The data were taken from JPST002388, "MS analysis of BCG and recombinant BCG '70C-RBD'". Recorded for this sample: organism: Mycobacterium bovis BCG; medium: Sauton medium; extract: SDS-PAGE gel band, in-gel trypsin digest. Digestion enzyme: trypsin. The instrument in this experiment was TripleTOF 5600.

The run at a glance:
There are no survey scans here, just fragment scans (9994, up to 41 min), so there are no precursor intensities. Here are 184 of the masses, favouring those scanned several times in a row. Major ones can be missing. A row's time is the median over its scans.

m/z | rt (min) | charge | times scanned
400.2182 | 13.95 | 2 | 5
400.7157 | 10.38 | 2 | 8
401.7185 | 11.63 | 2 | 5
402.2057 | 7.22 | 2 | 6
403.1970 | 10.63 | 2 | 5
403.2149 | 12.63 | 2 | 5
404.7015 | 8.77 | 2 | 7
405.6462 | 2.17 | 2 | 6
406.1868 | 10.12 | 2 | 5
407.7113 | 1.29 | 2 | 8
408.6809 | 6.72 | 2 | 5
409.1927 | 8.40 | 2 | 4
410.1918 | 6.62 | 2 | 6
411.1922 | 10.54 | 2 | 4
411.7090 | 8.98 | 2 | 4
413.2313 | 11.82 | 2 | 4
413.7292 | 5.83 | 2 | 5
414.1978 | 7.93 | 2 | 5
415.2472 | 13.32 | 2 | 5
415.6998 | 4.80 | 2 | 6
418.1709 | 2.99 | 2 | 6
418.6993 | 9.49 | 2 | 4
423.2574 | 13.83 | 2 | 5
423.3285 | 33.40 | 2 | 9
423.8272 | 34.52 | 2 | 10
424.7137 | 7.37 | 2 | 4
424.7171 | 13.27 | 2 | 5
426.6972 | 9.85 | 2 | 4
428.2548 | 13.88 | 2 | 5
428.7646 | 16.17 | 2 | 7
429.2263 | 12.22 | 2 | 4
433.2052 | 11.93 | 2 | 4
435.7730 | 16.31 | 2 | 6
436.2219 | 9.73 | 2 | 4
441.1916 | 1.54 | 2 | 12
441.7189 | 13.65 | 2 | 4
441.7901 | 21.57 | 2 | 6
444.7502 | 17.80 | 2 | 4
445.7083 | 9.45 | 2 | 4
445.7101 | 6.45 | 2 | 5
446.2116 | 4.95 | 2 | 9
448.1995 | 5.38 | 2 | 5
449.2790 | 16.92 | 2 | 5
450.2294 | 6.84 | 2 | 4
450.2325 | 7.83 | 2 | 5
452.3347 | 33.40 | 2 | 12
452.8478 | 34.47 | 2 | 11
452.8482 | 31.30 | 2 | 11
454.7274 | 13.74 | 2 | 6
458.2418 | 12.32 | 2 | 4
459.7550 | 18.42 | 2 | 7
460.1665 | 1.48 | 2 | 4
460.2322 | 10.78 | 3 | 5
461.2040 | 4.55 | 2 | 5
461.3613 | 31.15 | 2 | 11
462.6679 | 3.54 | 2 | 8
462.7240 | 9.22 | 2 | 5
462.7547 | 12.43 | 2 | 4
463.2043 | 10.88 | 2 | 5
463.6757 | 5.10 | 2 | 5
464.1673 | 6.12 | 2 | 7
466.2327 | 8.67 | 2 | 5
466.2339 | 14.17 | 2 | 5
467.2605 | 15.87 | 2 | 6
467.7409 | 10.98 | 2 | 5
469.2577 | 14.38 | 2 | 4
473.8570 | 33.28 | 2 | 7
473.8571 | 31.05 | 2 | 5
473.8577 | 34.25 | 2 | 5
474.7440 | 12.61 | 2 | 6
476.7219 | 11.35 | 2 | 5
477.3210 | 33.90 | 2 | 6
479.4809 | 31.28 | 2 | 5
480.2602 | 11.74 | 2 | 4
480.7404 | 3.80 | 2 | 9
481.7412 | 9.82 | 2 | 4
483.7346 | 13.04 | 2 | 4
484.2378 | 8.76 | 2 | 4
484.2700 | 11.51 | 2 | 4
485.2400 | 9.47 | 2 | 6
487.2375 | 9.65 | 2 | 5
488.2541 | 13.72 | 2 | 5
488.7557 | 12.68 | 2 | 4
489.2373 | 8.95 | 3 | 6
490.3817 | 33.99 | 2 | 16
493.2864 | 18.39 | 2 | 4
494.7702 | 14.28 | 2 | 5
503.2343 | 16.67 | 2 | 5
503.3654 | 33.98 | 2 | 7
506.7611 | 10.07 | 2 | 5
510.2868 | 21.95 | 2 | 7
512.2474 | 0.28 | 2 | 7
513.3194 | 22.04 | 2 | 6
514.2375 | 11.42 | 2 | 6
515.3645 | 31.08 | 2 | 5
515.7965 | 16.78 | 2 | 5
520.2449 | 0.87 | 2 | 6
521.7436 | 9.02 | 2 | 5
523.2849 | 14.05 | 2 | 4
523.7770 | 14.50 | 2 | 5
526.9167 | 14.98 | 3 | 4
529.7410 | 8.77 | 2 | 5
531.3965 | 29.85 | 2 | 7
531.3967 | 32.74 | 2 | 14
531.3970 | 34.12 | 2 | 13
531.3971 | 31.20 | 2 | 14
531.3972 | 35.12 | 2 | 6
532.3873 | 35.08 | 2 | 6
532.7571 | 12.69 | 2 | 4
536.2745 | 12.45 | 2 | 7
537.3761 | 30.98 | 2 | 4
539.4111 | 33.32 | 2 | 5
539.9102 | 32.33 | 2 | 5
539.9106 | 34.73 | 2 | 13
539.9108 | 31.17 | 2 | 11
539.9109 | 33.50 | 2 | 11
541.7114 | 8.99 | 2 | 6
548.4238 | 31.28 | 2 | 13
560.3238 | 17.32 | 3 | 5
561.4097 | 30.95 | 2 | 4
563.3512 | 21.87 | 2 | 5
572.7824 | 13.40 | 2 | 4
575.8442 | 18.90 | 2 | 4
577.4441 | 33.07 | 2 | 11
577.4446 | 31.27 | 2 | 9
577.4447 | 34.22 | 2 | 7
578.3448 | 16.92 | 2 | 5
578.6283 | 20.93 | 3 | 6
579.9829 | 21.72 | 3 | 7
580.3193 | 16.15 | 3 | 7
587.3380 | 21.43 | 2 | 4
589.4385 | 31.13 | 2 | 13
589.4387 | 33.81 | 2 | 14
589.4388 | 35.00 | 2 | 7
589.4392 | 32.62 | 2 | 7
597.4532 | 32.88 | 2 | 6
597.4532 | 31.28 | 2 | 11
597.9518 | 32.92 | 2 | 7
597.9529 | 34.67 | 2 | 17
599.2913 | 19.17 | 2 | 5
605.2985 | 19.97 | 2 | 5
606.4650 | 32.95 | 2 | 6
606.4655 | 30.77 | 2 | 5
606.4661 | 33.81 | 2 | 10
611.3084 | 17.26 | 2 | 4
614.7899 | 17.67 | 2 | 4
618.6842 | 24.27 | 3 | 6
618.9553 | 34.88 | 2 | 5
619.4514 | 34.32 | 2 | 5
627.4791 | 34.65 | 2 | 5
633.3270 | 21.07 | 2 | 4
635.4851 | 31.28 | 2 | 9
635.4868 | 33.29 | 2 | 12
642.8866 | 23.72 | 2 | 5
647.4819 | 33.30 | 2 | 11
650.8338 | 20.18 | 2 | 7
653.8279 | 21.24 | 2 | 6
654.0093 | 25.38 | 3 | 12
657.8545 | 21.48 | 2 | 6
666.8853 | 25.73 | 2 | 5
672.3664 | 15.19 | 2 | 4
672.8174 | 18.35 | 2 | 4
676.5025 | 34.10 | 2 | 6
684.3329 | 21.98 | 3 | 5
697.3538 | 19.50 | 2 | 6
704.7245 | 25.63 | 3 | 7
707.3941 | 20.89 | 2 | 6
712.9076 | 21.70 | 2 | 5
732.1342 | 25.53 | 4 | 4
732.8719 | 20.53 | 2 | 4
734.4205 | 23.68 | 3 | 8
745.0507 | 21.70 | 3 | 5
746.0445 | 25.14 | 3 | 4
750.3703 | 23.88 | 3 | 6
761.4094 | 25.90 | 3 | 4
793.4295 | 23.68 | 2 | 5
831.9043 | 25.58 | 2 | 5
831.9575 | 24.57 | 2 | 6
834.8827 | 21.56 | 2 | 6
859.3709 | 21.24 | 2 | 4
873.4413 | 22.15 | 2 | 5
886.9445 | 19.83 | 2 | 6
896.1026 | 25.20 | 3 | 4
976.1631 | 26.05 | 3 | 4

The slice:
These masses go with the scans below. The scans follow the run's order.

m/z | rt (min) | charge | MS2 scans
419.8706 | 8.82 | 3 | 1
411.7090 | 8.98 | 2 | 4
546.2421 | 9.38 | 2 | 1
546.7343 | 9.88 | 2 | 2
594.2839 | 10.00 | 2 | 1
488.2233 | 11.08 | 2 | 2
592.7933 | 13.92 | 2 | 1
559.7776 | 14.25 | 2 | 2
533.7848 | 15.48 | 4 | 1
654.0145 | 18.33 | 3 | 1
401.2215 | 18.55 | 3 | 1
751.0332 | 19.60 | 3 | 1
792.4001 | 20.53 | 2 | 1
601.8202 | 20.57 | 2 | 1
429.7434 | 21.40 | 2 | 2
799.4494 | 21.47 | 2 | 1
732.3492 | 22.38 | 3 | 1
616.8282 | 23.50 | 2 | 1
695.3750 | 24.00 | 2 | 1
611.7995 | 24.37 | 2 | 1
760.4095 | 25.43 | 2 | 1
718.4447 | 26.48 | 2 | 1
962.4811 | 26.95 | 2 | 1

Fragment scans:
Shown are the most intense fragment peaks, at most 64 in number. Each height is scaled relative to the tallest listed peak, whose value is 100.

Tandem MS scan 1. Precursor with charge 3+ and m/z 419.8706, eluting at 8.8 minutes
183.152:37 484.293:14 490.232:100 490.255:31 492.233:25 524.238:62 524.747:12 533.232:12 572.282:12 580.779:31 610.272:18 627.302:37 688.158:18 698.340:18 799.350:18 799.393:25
Ions assigned: y(4) = 490.23; y(9)²⁺ = 524.24; y(5) = 627.30; a(2) = 183.15; y(10)²⁺ = 580.78; y(9)-CH4SO²⁺ = 492.23; y(7) = 799.39; y(5)-NH3 = 610.27; y(6) = 698.34; y(10)-NH3²⁺ = 572.28; y(9)²⁺ isotope = 524.75
Best match: PITM[+15.9949]TAHSNNR [almost certain, 99%]

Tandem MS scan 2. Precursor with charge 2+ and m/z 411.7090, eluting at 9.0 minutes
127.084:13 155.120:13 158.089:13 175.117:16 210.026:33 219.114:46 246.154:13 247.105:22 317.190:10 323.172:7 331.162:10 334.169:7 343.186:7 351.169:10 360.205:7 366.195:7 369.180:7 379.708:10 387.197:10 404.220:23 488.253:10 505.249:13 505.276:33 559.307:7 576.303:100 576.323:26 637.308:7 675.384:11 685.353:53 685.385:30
Ions assigned: y(6) = 576.30; a(2) = 219.11; y(5) = 505.28; y(4) = 404.22; b(2) = 247.11; y(1) = 175.12; y(1)-NH3 = 158.09; y(2) = 246.15; y(7) = 675.38; y(3) = 317.19; int(ATSA) = 331.16; precursor-CH4SO²⁺ = 379.71; y(4)-NH3 = 387.20; y(5)-NH3 = 488.25
Best match: M[+15.9949]VATSAAR [almost certain, 99%]

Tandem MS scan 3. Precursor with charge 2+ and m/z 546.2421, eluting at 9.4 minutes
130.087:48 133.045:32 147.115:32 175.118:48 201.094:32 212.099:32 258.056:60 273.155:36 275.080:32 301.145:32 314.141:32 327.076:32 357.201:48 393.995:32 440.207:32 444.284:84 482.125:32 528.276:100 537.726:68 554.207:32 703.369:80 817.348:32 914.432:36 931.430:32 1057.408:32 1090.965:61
Ions assigned: y(4) = 444.28; y(7) = 703.37; precursor-NH3²⁺ = 537.73; b(2)-NH3 = 258.06; y(1)-NH3 = 130.09; y(9)-NH3 = 914.43; a(1) = 133.05; y(1) = 147.12; b(2) = 275.08; int(DPT) = 314.14; y(9) = 931.43
Best match: C[+57.0215]NNGSDPTVK [highly likely, 95%]

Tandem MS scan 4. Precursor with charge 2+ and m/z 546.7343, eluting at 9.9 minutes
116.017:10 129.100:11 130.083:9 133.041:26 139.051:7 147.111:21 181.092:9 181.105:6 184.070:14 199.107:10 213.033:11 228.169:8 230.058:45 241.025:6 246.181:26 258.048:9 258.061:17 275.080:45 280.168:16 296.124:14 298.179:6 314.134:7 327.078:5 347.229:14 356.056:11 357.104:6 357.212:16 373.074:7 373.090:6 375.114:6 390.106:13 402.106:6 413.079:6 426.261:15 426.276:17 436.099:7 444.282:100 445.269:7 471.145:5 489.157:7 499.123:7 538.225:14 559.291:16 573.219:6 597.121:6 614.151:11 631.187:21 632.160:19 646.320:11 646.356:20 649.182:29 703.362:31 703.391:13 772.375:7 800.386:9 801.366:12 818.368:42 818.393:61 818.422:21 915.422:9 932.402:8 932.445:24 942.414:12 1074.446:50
Compared with scan 3, the neutral mass is about 0.98 Da heavier. Recurring here: scan 3's b(2), y(1), y(4) and y(7).
Ions assigned: y(4) = 444.28; y(8) = 818.39; b(2) = 275.08; y(7) = 703.36; b(6) = 649.18; a(1) = 133.04; y(2) = 246.18; y(9) = 932.45; y(1) = 147.11; b(6)-H2O = 631.19; y(6) = 646.36; b(6)-NH3 = 632.16; y(4)-H2O = 426.28; int(PTV-H2O) = 280.17; y(3) = 347.23; int(DPT-H2O) = 296.12; precursor-NH3²⁺ = 538.23; b(3) = 390.11; y(8)-NH3 = 801.37; y(1)-H2O = 129.10; int(PT) = 199.11; y(1)-NH3 = 130.08; y(9)-NH3 = 915.42; b(2)-NH3 = 258.05; y(8)-H2O = 800.39; y(2)-H2O = 228.17; b(3)-NH3 = 373.07; int(DPT) = 314.13; int(PTV) = 298.18; int(N[+0.9840]GSD) = 375.11
Best match: C[+57.0215]NN[+0.9840]GSDPTVK [almost certain, 99%]

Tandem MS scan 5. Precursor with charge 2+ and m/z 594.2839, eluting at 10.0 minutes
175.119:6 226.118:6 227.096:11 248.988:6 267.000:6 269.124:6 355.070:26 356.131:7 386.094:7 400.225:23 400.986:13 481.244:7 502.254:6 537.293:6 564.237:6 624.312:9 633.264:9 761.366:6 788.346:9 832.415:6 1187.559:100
Ions assigned: precursor = 1187.56; y(3) = 400.23; b(2) = 227.10; y(5) = 624.31; b(6)-H2O = 633.26; b(7) = 788.35; y(8)²⁺ = 481.24; y(1) = 175.12; y(4) = 537.29; b(5) = 564.24; y(6) = 761.37; y(7) = 832.42
Best match: PEEAHSHPQR [highly likely, 90%]

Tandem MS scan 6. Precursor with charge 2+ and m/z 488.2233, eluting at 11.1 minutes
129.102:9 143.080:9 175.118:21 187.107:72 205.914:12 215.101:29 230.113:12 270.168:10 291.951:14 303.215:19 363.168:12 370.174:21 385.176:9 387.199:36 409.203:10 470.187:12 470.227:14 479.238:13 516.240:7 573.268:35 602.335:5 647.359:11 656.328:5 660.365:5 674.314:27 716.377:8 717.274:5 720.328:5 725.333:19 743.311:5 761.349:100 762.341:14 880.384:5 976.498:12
Ions assigned: y(7) = 761.35; a(2) = 187.11; y(3) = 387.20; y(5) = 573.27; b(2) = 215.10; y(6) = 674.31; y(3)-NH3 = 370.17; y(1) = 175.12; y(7) isotope = 762.34; b(4)-H2O = 385.18; y(4) = 516.24; y(7)-H2O = 743.31
Best match: DVSTGEPDR [almost certain, 99%]

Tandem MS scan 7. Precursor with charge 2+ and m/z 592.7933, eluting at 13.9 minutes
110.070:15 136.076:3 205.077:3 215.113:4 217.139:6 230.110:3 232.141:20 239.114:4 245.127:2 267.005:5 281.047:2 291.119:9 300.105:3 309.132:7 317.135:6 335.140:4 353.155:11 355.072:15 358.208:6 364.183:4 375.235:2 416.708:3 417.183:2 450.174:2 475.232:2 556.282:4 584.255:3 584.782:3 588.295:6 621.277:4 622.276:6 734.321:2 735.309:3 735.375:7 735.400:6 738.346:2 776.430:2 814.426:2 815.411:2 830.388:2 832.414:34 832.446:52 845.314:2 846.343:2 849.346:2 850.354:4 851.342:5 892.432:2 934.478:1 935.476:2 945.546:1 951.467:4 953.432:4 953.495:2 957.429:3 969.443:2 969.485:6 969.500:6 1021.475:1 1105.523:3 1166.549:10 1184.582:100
Ions assigned: precursor = 1184.58; y(7) = 832.45; y(2) = 232.14; Imm-H = 110.07; b(3) = 353.16; y(6) = 735.38; int(PFL) = 358.21; y(5) = 588.30; y(8) = 969.49; y(2)-NH3 = 215.11; b(3)-H2O = 335.14; y(8)-H2O = 951.47; b(8) = 953.43; precursor-NH3²⁺ = 584.26; y(7)²⁺ = 416.71; y(4) = 475.23; y(7)-H2O = 814.43; y(7)-NH3 = 815.41
Best match: NTHPFLQDGR [almost certain, 99%]

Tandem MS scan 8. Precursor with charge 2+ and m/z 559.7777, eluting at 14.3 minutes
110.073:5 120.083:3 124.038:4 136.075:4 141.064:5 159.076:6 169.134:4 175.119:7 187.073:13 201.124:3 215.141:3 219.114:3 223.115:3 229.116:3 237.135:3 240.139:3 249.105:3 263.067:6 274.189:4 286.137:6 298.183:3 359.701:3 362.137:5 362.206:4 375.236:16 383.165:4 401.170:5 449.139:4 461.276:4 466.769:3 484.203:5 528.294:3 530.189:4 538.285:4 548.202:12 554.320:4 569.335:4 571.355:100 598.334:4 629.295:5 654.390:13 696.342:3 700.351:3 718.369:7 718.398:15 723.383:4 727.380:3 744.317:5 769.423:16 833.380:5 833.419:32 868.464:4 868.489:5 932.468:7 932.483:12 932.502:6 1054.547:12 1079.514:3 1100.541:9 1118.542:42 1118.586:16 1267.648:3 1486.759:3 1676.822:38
Ions assigned: y(5) = 571.36; precursor = 1118.54; y(7) = 833.42; y(7)-CH4SO = 769.42; y(3) = 375.24; y(6) = 718.40; b(2) = 187.07; y(6)-CH4SO = 654.39; y(8) = 932.48; b(5) = 548.20; y(1) = 175.12; int(DM[+15.9949]) = 263.07; b(3) = 286.14; a(2) = 159.08; b(7) = 744.32; b(5)-CH4SO = 484.20; int(VDM[+15.9949]) = 362.14; y(8)-CH4SO = 868.49; b(4) = 401.17; b(4)-H2O = 383.17; y(5)-NH3 = 554.32; y(2) = 274.19; b(5)-H2O = 530.19; int(VT) = 201.12; y(6)²⁺ = 359.70; int(EV) = 229.12
Best match: GEVDM[+15.9949]PVTVR [almost certain, 99%]

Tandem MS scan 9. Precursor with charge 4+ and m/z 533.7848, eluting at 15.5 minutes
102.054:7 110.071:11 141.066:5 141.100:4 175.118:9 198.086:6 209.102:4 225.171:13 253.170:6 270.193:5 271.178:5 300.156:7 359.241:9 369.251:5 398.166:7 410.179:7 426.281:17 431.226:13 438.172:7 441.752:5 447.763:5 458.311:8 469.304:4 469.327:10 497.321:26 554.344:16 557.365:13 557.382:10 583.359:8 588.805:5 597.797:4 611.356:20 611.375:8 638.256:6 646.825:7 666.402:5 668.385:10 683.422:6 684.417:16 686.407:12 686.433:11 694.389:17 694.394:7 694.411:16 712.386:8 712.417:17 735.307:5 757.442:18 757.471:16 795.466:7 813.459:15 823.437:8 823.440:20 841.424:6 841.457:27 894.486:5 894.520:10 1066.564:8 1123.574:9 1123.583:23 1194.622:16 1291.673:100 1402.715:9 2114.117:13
Ions assigned: y(13) = 1291.67; b(9) = 841.46; b(5) = 497.32; b(13) = 1123.58; b(7) = 611.36; b(9)-H2O = 823.44; y(7) = 757.44; b(8) = 712.42; b(4) = 426.28; y(12) = 1194.62; b(6) = 554.34; a(8) = 684.42; a(9) = 813.46; y(13)³⁺ = 431.23; y(6) = 686.41; Imm-H = 110.07; a(5) = 469.33; y(8) = 894.52; y(5) = 557.38; y(3) = 359.24; y(1) = 175.12; y(14)-H2O = 1402.72; b(12) = 1066.56; y(4) = 458.31; a(7) = 583.36; int(PAGGD) = 398.17; Imm-E = 102.05; b(8)-H2O = 694.39; int(AEV) = 300.16; b(2)-NH3 = 253.17; b(2) = 270.19; y(12)-H2O²⁺ = 588.81; y(8)²⁺ = 447.76; b(3) = 369.25; y(2)-NH3 = 271.18; y(12)²⁺ = 597.80; int(HA) = 209.10
Best match: RIVGAGGTEPAGGDHAEVVALR [almost certain, 99%]

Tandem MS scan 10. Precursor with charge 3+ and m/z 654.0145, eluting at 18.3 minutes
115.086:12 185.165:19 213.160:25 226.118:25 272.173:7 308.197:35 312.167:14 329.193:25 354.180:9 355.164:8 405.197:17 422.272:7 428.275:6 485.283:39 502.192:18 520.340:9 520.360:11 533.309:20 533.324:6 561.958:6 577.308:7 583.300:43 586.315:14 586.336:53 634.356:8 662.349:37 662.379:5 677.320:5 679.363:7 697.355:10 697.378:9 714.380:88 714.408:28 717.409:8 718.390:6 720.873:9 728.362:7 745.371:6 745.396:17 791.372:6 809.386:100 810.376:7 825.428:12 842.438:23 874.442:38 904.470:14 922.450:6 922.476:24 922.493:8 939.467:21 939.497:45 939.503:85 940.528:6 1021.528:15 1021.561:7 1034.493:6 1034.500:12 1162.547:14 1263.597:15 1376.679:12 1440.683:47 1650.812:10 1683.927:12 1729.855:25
Ions assigned: y(7) = 714.38; y(9) = 939.50; y(6) = 586.34; y(13) = 1440.68; y(16)³⁺ = 583.30; y(5) = 485.28; y(16)²⁺ = 874.44; int(PPLPQE) = 662.35; int(LPP) = 308.20; y(3) = 329.19; b(2) = 213.16; int(PQ) = 226.12; y(16)-H2O = 1729.86; y(9)-NH3 = 922.48; y(8) = 842.44; int(PPLPQ) = 533.31; a(2) = 185.17; int(PQEM[+15.9949]) = 502.19; b(9) = 1021.53; y(3)-NH3 = 312.17; y(8)-NH3 = 825.43; y(13)-CH4SO = 1376.68; y(7)-NH3 = 697.36; y(15) = 1650.81; b(5) = 520.34; y(13)²⁺ = 720.87; int(PQQ) = 354.18; int(PQE) = 355.16; y(2) = 272.17; y(4) = 428.28
Best match: VLPPLPQEM[+15.9949]PQQTGVGPR [almost certain, 99%]

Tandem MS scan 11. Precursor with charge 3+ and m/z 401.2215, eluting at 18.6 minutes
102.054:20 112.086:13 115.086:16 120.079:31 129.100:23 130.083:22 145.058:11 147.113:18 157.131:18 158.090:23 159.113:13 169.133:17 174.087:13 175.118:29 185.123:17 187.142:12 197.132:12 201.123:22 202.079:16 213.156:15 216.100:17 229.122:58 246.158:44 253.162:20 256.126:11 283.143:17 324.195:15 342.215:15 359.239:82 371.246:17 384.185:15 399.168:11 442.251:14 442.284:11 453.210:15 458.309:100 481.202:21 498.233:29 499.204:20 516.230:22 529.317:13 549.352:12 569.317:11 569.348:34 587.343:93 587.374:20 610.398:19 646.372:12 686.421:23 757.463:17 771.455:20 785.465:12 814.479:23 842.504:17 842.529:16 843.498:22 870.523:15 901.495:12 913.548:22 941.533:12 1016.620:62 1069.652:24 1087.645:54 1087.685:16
Ions assigned: y(4) = 458.31; y(5) = 587.34; y(3) = 359.24; y(2)-NH3 = 229.12; y(11) = 1087.65; y(2) = 246.16; y(5)-H2O = 569.35; y(1) = 175.12; b(6)-H2O = 498.23; y(8) = 814.48; y(1)-NH3 = 158.09; y(6) = 686.42; b(6) = 516.23; b(6)-NH3 = 499.20; Imm-E = 102.05; int(SGA) = 216.10; b(3)-H2O = 283.14; y(7) = 757.46; b(2) = 202.08; int(VL) = 213.16; y(3)-NH3 = 342.22; y(9)-H2O²⁺ = 442.25; a(2) = 174.09; Imm-R-NH3 = 112.09; y(9) = 901.50; int(SG) = 145.06
Best match: NSVSGAVEVLAR [almost certain, 99%]

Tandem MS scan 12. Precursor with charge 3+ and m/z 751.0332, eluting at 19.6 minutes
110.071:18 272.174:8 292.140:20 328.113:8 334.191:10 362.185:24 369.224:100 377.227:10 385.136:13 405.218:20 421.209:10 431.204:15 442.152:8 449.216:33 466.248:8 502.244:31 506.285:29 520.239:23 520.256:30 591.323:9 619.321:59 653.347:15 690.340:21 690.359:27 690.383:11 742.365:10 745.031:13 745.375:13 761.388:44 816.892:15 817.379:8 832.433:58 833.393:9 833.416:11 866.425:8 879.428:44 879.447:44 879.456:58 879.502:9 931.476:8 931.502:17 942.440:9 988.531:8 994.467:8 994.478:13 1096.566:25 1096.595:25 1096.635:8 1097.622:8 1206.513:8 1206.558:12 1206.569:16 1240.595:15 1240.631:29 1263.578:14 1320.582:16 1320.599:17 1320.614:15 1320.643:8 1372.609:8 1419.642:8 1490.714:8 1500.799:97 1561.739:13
Ions assigned: y(3) = 369.22; b(6) = 619.32; b(9) = 832.43; b(8) = 761.39; y(7) = 879.45; b(4) = 449.22; b(5)-H2O = 502.24; b(5) = 520.26; y(4) = 506.29; b(7) = 690.36; b(3) = 362.19; Imm-H = 110.07; y(12) = 1320.60; b(10) = 931.50; b(14)-NH3 = 1240.60; y(16)²⁺ = 816.89; b(4)-H2O = 431.20; y(5) = 653.35; y(11) = 1263.58; precursor-H2O³⁺ = 745.03; y(15) = 1561.74; precursor-H2O³⁺ isotope = 745.38; int(GPDD) = 385.14; y(8) = 994.48; y(10) = 1206.56; a(3) = 334.19; a(6) = 591.32; b(11) = 988.53; b(10)²⁺ = 466.25; y(17)²⁺ = 866.43; y(14) = 1490.71; y(2) = 272.17; int(PDD) = 328.11
Best match: [-17.0265]-QLHSAVAAAVGGPDDPEFHPPR [almost certain, 99%]

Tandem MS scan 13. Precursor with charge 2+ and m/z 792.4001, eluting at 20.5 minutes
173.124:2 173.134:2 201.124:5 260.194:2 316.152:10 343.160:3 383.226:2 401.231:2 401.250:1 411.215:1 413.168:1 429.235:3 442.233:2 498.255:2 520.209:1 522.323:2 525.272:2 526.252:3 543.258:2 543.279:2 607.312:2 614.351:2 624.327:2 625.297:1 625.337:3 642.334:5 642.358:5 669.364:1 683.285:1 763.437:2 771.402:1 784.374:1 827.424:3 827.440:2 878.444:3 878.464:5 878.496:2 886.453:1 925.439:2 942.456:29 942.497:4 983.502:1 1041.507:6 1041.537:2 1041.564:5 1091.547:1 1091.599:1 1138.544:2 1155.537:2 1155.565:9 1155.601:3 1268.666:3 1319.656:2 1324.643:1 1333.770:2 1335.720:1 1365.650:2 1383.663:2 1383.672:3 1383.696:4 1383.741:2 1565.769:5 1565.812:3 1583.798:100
Ions assigned: precursor = 1583.80; y(8) = 942.46; b(3) = 316.15; y(10) = 1155.57; b(2) = 201.12; y(8)-CH4SO = 878.46; b(6) = 642.33; b(5)-NH3 = 526.25; y(11) = 1268.67; int(DLN) = 343.16; b(6)-NH3 = 625.34; b(4) = 429.24; y(12) = 1383.67; a(2) = 173.12; b(5) = 543.28; y(9) = 1041.54; b(6)-H2O = 624.33; int(VDLN) = 442.23; b(5)-H2O = 525.27; y(8)-NH3 = 925.44; y(7)-CH4SO = 763.44; y(12)-H2O = 1365.65; y(7) = 827.44; y(2) = 260.19; y(4) = 522.32; y(10)-NH3 = 1138.54; a(6) = 614.35; b(4)-H2O = 411.22; b(12) = 1324.64; y(5) = 669.36
Best match: TVDLNVN[+0.9840]GTM[+15.9949]YVLK [highly likely, 95%]

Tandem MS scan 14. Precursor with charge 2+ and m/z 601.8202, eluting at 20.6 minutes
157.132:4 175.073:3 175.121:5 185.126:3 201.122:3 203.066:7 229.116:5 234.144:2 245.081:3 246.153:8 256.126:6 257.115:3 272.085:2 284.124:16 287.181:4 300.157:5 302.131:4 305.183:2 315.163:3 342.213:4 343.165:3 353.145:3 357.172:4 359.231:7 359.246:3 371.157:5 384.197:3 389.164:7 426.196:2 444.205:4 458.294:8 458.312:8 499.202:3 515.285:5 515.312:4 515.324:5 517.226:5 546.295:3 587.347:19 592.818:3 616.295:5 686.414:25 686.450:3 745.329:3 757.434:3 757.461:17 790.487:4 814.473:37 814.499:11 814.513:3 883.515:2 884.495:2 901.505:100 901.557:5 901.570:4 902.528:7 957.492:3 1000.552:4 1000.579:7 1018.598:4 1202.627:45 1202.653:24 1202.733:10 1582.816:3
Relative to scan 11, this peptide measures about 0.98 Da heavier. Shared peaks include scan 11's y(2), y(3), y(4), y(5), y(6), y(7), y(8) and y(9). Moved by the same mass: that scan's b(2) to 203.07.
Ions assigned: y(9) = 901.51; precursor = 1202.63; y(8) = 814.47; y(6) = 686.41; y(5) = 587.35; y(7) = 757.46; b(3)-H2O = 284.12; y(4) = 458.31; y(2) = 246.15; b(4) = 389.16; y(10) = 1000.58; b(2) = 203.07; y(1) = 175.12; int(AVE) = 300.16; int(VE) = 229.12; b(4)-H2O = 371.16; b(6) = 517.23; b(7) = 616.30; b(3) = 302.13; int(LA-CO) = 157.13; y(3)-NH3 = 342.21; int(GAVE) = 357.17; precursor-H2O²⁺ = 592.82; b(10) = 957.49; y(3) = 359.25; b(6)-H2O = 499.20; int(VSGA) = 315.16; int(VE-CO) = 201.12; a(2) = 175.07; b(8) = 745.33; int(LA) = 185.13; y(9)-NH3 = 884.50; y(9)-H2O = 883.52
Best match: N[+0.9840]SVSGAVEVLAR [almost certain, 99%]

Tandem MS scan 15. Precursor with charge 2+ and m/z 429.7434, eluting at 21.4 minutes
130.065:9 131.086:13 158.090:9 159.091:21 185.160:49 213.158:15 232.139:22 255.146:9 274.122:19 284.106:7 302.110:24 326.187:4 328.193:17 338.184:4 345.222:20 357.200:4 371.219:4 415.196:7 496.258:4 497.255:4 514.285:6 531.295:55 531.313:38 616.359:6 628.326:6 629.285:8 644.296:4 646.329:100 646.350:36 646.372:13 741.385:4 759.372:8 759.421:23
Ions assigned: y(5) = 646.33; y(4) = 531.30; a(2) = 185.16; int(DW) = 302.11; y(6) = 759.42; y(2) = 232.14; Imm-W = 159.09; y(3) = 345.22; int(DW-CO) = 274.12; b(3) = 328.19; b(2) = 213.16; y(1)-NH3 = 158.09; y(5)-NH3 = 629.29; int(LDW) = 415.20; b(4) = 514.29; y(5)-H2O = 628.33; y(6)-H2O²⁺ = 371.22; b(4)-H2O = 496.26; y(6)-H2O = 741.39
Best match: VLDWLGR [almost certain, 99%]

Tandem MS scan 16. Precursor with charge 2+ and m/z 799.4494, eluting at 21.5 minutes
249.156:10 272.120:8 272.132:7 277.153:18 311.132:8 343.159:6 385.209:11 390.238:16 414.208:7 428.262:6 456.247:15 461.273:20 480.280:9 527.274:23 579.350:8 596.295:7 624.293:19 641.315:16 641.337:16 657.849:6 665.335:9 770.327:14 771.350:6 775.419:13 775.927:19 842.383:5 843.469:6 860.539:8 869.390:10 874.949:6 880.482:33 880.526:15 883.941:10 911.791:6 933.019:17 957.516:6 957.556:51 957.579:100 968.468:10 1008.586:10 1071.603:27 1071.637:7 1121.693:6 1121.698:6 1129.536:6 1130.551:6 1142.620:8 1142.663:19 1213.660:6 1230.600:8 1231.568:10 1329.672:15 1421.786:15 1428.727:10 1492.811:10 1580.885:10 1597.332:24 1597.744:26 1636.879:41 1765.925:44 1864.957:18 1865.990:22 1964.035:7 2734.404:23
Ions assigned: y(9) = 957.58; y(10) = 1071.60; b(6) = 527.27; y(11) = 1142.66; b(7)-NH3 = 624.29; b(7) = 641.32; b(5) = 456.25; b(4) = 385.21; y(4) = 480.28; y(8) = 860.54; b(3) = 272.12; y(5) = 579.35; y(8)-NH3 = 843.47; y(12) = 1213.66
Best match: AAEIAANPPLAVYGIK [almost certain, 99%]

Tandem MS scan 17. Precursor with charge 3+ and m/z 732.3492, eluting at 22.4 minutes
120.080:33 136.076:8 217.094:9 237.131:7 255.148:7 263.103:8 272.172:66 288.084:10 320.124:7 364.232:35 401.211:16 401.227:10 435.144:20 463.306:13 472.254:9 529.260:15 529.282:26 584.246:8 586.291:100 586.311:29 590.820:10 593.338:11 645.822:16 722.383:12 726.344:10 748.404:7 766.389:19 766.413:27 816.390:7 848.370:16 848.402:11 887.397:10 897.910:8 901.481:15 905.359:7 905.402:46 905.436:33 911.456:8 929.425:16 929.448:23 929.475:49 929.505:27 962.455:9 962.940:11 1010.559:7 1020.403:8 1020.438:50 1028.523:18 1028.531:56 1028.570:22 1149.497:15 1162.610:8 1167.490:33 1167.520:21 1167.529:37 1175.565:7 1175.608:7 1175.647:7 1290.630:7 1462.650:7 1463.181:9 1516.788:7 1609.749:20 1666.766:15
Ions assigned: y(6) = 586.29; y(2) = 272.17; b(9) = 1028.53; y(10) = 1020.44; b(8) = 929.48; y(9) = 905.40; b(3) = 364.23; Imm-F = 120.08; b(7) = 766.41; y(5) = 529.28; y(11) = 1167.52; b(14) = 1609.75; int(FDGD) = 435.14; y(3) = 401.21; b(11)²⁺ = 645.82; y(11)-H2O = 1149.50; a(8) = 901.48; b(15) = 1666.77; b(4) = 463.31; y(8) = 848.40; int(DGD) = 288.08; precursor-H2O³⁺ = 726.34; y(9)-H2O = 887.40; b(18)²⁺ = 962.46; y(4) = 472.25; int(FD) = 263.10; y(11)²⁺ = 584.25; Imm-Y = 136.08; b(17)²⁺ = 897.91; b(8)-H2O = 911.46; b(13) = 1462.65; int(HV) = 237.13; int(FDG) = 320.12; y(2)-NH3 = 255.15; b(10) = 1175.61; b(9)-H2O = 1010.56; b(7)-H2O = 748.40; b(11) = 1290.63
Best match: LIHVSTDYVFDGDFGGAEPR [almost certain, 99%]

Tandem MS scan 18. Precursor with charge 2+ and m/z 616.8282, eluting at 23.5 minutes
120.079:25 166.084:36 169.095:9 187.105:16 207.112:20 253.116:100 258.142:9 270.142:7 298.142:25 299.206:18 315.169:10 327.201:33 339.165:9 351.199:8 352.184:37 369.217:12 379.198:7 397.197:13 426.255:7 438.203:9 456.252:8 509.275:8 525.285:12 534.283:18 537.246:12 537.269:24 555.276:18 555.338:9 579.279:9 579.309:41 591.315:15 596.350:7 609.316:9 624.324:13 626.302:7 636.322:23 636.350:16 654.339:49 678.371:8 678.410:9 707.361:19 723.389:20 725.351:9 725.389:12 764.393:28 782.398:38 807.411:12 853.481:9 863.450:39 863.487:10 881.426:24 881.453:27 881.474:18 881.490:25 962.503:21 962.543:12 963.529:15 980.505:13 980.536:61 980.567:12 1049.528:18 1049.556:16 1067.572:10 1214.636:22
Ions assigned: y(2) = 253.12; b(11) = 980.54; b(7) = 654.34; y(6) = 579.31; b(10)-H2O = 863.45; b(9) = 782.40; y(3) = 352.18; y(1) = 166.08; int(VAGV) = 327.20; b(9)-H2O = 764.39; Imm-F = 120.08; int(PAE) = 298.14; b(6)-H2O = 537.27; b(7)-H2O = 636.32; b(8)-H2O = 707.36; b(6) = 555.28; b(10) = 881.47; int(VS) = 187.11; b(12)-H2O = 1049.56; y(8) = 807.41; b(8) = 725.39; b(11)-H2O = 962.54; b(12) = 1067.57; a(10) = 853.48; int(PA) = 169.10; b(3) = 258.14; y(7) = 678.37; int(TPA) = 270.14
Best match: VGTPAEVAGVVSF [almost certain, 99%]

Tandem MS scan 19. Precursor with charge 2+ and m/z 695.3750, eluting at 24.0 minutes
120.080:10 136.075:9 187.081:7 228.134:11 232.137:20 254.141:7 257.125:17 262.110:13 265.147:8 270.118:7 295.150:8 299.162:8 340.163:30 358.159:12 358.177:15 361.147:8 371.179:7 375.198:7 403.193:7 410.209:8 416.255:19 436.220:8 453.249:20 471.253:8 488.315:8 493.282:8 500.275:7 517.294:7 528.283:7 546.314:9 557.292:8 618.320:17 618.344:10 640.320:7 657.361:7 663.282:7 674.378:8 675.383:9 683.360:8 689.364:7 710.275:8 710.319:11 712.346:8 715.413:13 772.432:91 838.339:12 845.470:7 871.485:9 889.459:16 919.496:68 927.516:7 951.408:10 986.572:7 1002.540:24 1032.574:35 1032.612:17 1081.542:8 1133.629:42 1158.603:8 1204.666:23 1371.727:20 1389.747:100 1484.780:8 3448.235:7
Ions assigned: precursor = 1389.75; y(8) = 772.43; y(9) = 919.50; y(11) = 1133.63; y(10) = 1032.57; b(4)-H2O = 340.16; y(12) = 1204.67; y(2) = 232.14; b(5)-H2O = 453.25; y(4) = 416.26; b(3) = 257.13; b(6) = 618.32; b(4) = 358.18; y(7) = 715.41; int(GGL) = 228.13; Imm-F = 120.08; b(5) = 471.25; b(12) = 1158.60; y(5)-NH3 = 528.28; b(9) = 845.47; int(LFGG) = 375.20
Best match: NAATLFGGLEAIGR [almost certain, 99%]

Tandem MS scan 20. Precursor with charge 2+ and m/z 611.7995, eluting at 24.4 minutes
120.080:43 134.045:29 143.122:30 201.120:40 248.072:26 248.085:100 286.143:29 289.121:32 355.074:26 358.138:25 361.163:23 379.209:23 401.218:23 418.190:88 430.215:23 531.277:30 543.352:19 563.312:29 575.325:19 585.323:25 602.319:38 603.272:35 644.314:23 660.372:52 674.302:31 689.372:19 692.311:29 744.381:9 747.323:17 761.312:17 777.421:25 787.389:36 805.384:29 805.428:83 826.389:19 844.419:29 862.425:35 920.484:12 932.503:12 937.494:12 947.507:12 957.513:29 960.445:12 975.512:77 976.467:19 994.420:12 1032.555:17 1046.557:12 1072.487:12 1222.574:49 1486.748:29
Ions assigned: y(3) = 248.09; y(5) = 418.19; b(8) = 805.43; b(10) = 975.51; Imm-F = 120.08; a(2) = 201.12; y(7) = 602.32; b(8)-H2O = 787.39; precursor-NH3²⁺ = 603.27; b(9) = 862.43; b(7)-H2O = 674.30; y(6) = 531.28; b(3) = 286.14; y(1) = 134.05; b(7) = 692.31; b(9)-H2O = 844.42; b(10)-H2O = 957.51; a(8) = 777.42; y(4) = 361.16; y(11)-H2O = 976.47; b(11) = 1032.56; y(10) = 937.49; a(10) = 947.51
Best match: DLGFSTAIGIGGD [almost certain, 99%]

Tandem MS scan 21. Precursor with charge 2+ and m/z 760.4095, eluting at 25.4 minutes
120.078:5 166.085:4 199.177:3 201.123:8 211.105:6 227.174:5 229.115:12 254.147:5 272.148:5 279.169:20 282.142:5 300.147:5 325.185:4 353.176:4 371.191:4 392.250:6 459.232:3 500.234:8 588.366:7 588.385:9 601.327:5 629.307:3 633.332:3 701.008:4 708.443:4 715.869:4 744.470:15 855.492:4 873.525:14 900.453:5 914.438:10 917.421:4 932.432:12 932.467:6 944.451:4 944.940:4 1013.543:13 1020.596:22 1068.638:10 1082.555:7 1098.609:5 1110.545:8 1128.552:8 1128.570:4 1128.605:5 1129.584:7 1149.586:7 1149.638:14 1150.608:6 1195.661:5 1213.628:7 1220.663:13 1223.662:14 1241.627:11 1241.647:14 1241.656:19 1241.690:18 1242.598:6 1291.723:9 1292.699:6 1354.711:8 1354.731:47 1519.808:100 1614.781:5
Ions assigned: precursor = 1519.81; b(12) = 1354.73; y(8) = 1020.60; y(2) = 279.17; b(11) = 1241.66; y(6) = 744.47; y(9) = 1149.64; y(7) = 873.53; b(11)-H2O = 1223.66; y(10) = 1220.66; b(8) = 932.43; b(2) = 229.12; b(8)-H2O = 914.44; y(11) = 1291.72; b(10)-H2O = 1110.55; a(2) = 201.12; b(5) = 500.23; y(5) = 588.37; b(2)-H2O = 211.11; y(3) = 392.25; b(3)-H2O = 282.14; b(3) = 300.15; int(LL) = 227.17; y(1) = 166.09; b(4)-H2O = 353.18; b(4) = 371.19; y(7)-H2O = 855.49; b(10) = 1128.57; b(6)-H2O = 629.31; int(LL-CO) = 199.18
Best match: EVAAEFERPVLLF [almost certain, 99%]

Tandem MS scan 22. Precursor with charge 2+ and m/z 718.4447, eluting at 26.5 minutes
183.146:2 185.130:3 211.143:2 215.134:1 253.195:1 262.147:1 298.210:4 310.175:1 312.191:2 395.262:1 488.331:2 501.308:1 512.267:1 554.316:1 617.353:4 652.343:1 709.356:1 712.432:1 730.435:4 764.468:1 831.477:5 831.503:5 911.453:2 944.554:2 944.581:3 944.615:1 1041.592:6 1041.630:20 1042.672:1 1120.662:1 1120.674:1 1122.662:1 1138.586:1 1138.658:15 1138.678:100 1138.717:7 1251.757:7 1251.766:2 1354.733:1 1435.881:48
Ions assigned: y(10) = 1138.68; precursor = 1435.88; y(9) = 1041.63; y(7) = 831.50; b(3) = 298.21; y(5) = 617.35; y(6) = 730.44; b(2) = 185.13; y(8) = 944.58; y(4) = 488.33; int(LP-CO) = 183.15; y(11) = 1251.77; int(LP) = 211.14; int(PLT) = 312.19; y(10)-H2O = 1120.67; b(4) = 395.26; y(6)-H2O = 712.43; y(2) = 262.15; int(PLTLE) = 554.32; int(LT) = 215.13
Best match: LALPPLTLEILSR [almost certain, 99%]

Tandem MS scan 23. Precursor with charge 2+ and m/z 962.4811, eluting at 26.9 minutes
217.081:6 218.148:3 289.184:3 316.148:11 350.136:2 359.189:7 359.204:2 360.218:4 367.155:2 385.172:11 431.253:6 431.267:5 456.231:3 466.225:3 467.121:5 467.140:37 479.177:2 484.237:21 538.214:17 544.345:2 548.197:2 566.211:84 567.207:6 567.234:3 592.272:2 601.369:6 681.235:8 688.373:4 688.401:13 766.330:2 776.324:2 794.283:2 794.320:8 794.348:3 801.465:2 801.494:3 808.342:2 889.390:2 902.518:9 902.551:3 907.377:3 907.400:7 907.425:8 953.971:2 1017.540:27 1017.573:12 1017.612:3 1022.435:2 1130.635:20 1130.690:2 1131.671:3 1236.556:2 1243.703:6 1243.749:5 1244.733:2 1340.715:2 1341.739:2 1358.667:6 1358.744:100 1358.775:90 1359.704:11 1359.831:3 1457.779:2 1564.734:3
Ions assigned: y(14) = 1358.74; b(5) = 566.21; b(4) = 467.14; y(12) = 1130.64; a(5) = 538.21; y(8) = 688.40; y(11) = 1017.57; b(3) = 316.15; y(10) = 902.52; b(7) = 794.32; b(6) = 681.24; int(TLSG) = 359.19; b(8) = 907.40; y(7) = 601.37; b(5) isotope = 567.21; y(13) = 1243.70; b(2) = 217.08; y(5) = 431.27; y(4) = 360.22; y(9) = 801.49; y(2) = 218.15; y(3) = 289.18; b(15) = 1564.73; b(5)-H2O = 548.20; precursor-NH3²⁺ = 953.97; y(14)-H2O = 1340.72; int(VC[+47.9847]V) = 350.14; y(14)-NH3 = 1341.74; b(11) = 1236.56; y(15) = 1457.78; int(EVC[+47.9847]V) = 479.18; b(9) = 1022.44; y(6) = 544.35; b(7)-H2O = 776.32; a(7) = 766.33; b(8)-H2O = 889.39
Best match: SEVC[+47.9847]VDLLDTLSGLAAAAK [highly likely, 90%]

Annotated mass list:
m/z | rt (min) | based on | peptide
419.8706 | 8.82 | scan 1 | PITM[+15.9949]TAHSNNR
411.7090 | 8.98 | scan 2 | M[+15.9949]VATSAAR
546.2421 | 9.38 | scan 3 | C[+57.0215]NNGSDPTVK
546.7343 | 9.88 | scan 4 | C[+57.0215]NN[+0.9840]GSDPTVK
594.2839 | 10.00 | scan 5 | PEEAHSHPQR
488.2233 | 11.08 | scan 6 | DVSTGEPDR
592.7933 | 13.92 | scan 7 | NTHPFLQDGR
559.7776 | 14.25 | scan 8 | GEVDM[+15.9949]PVTVR
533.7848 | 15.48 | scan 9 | RIVGAGGTEPAGGDHAEVVALR
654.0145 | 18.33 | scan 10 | VLPPLPQEM[+15.9949]PQQTGVGPR
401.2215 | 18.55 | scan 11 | NSVSGAVEVLAR
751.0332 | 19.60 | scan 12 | [-17.0265]-QLHSAVAAAVGGPDDPEFHPPR
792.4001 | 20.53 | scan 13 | TVDLNVN[+0.9840]GTM[+15.9949]YVLK
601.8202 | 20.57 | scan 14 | N[+0.9840]SVSGAVEVLAR
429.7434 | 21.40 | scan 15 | VLDWLGR
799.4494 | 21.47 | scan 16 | AAEIAANPPLAVYGIK
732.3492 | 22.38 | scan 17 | LIHVSTDYVFDGDFGGAEPR
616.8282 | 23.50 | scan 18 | VGTPAEVAGVVSF
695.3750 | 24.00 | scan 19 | NAATLFGGLEAIGR
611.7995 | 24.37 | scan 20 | DLGFSTAIGIGGD
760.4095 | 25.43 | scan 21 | EVAAEFERPVLLF
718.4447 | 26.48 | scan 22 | LALPPLTLEILSR
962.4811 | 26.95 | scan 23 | SEVC[+47.9847]VDLLDTLSGLAAAAK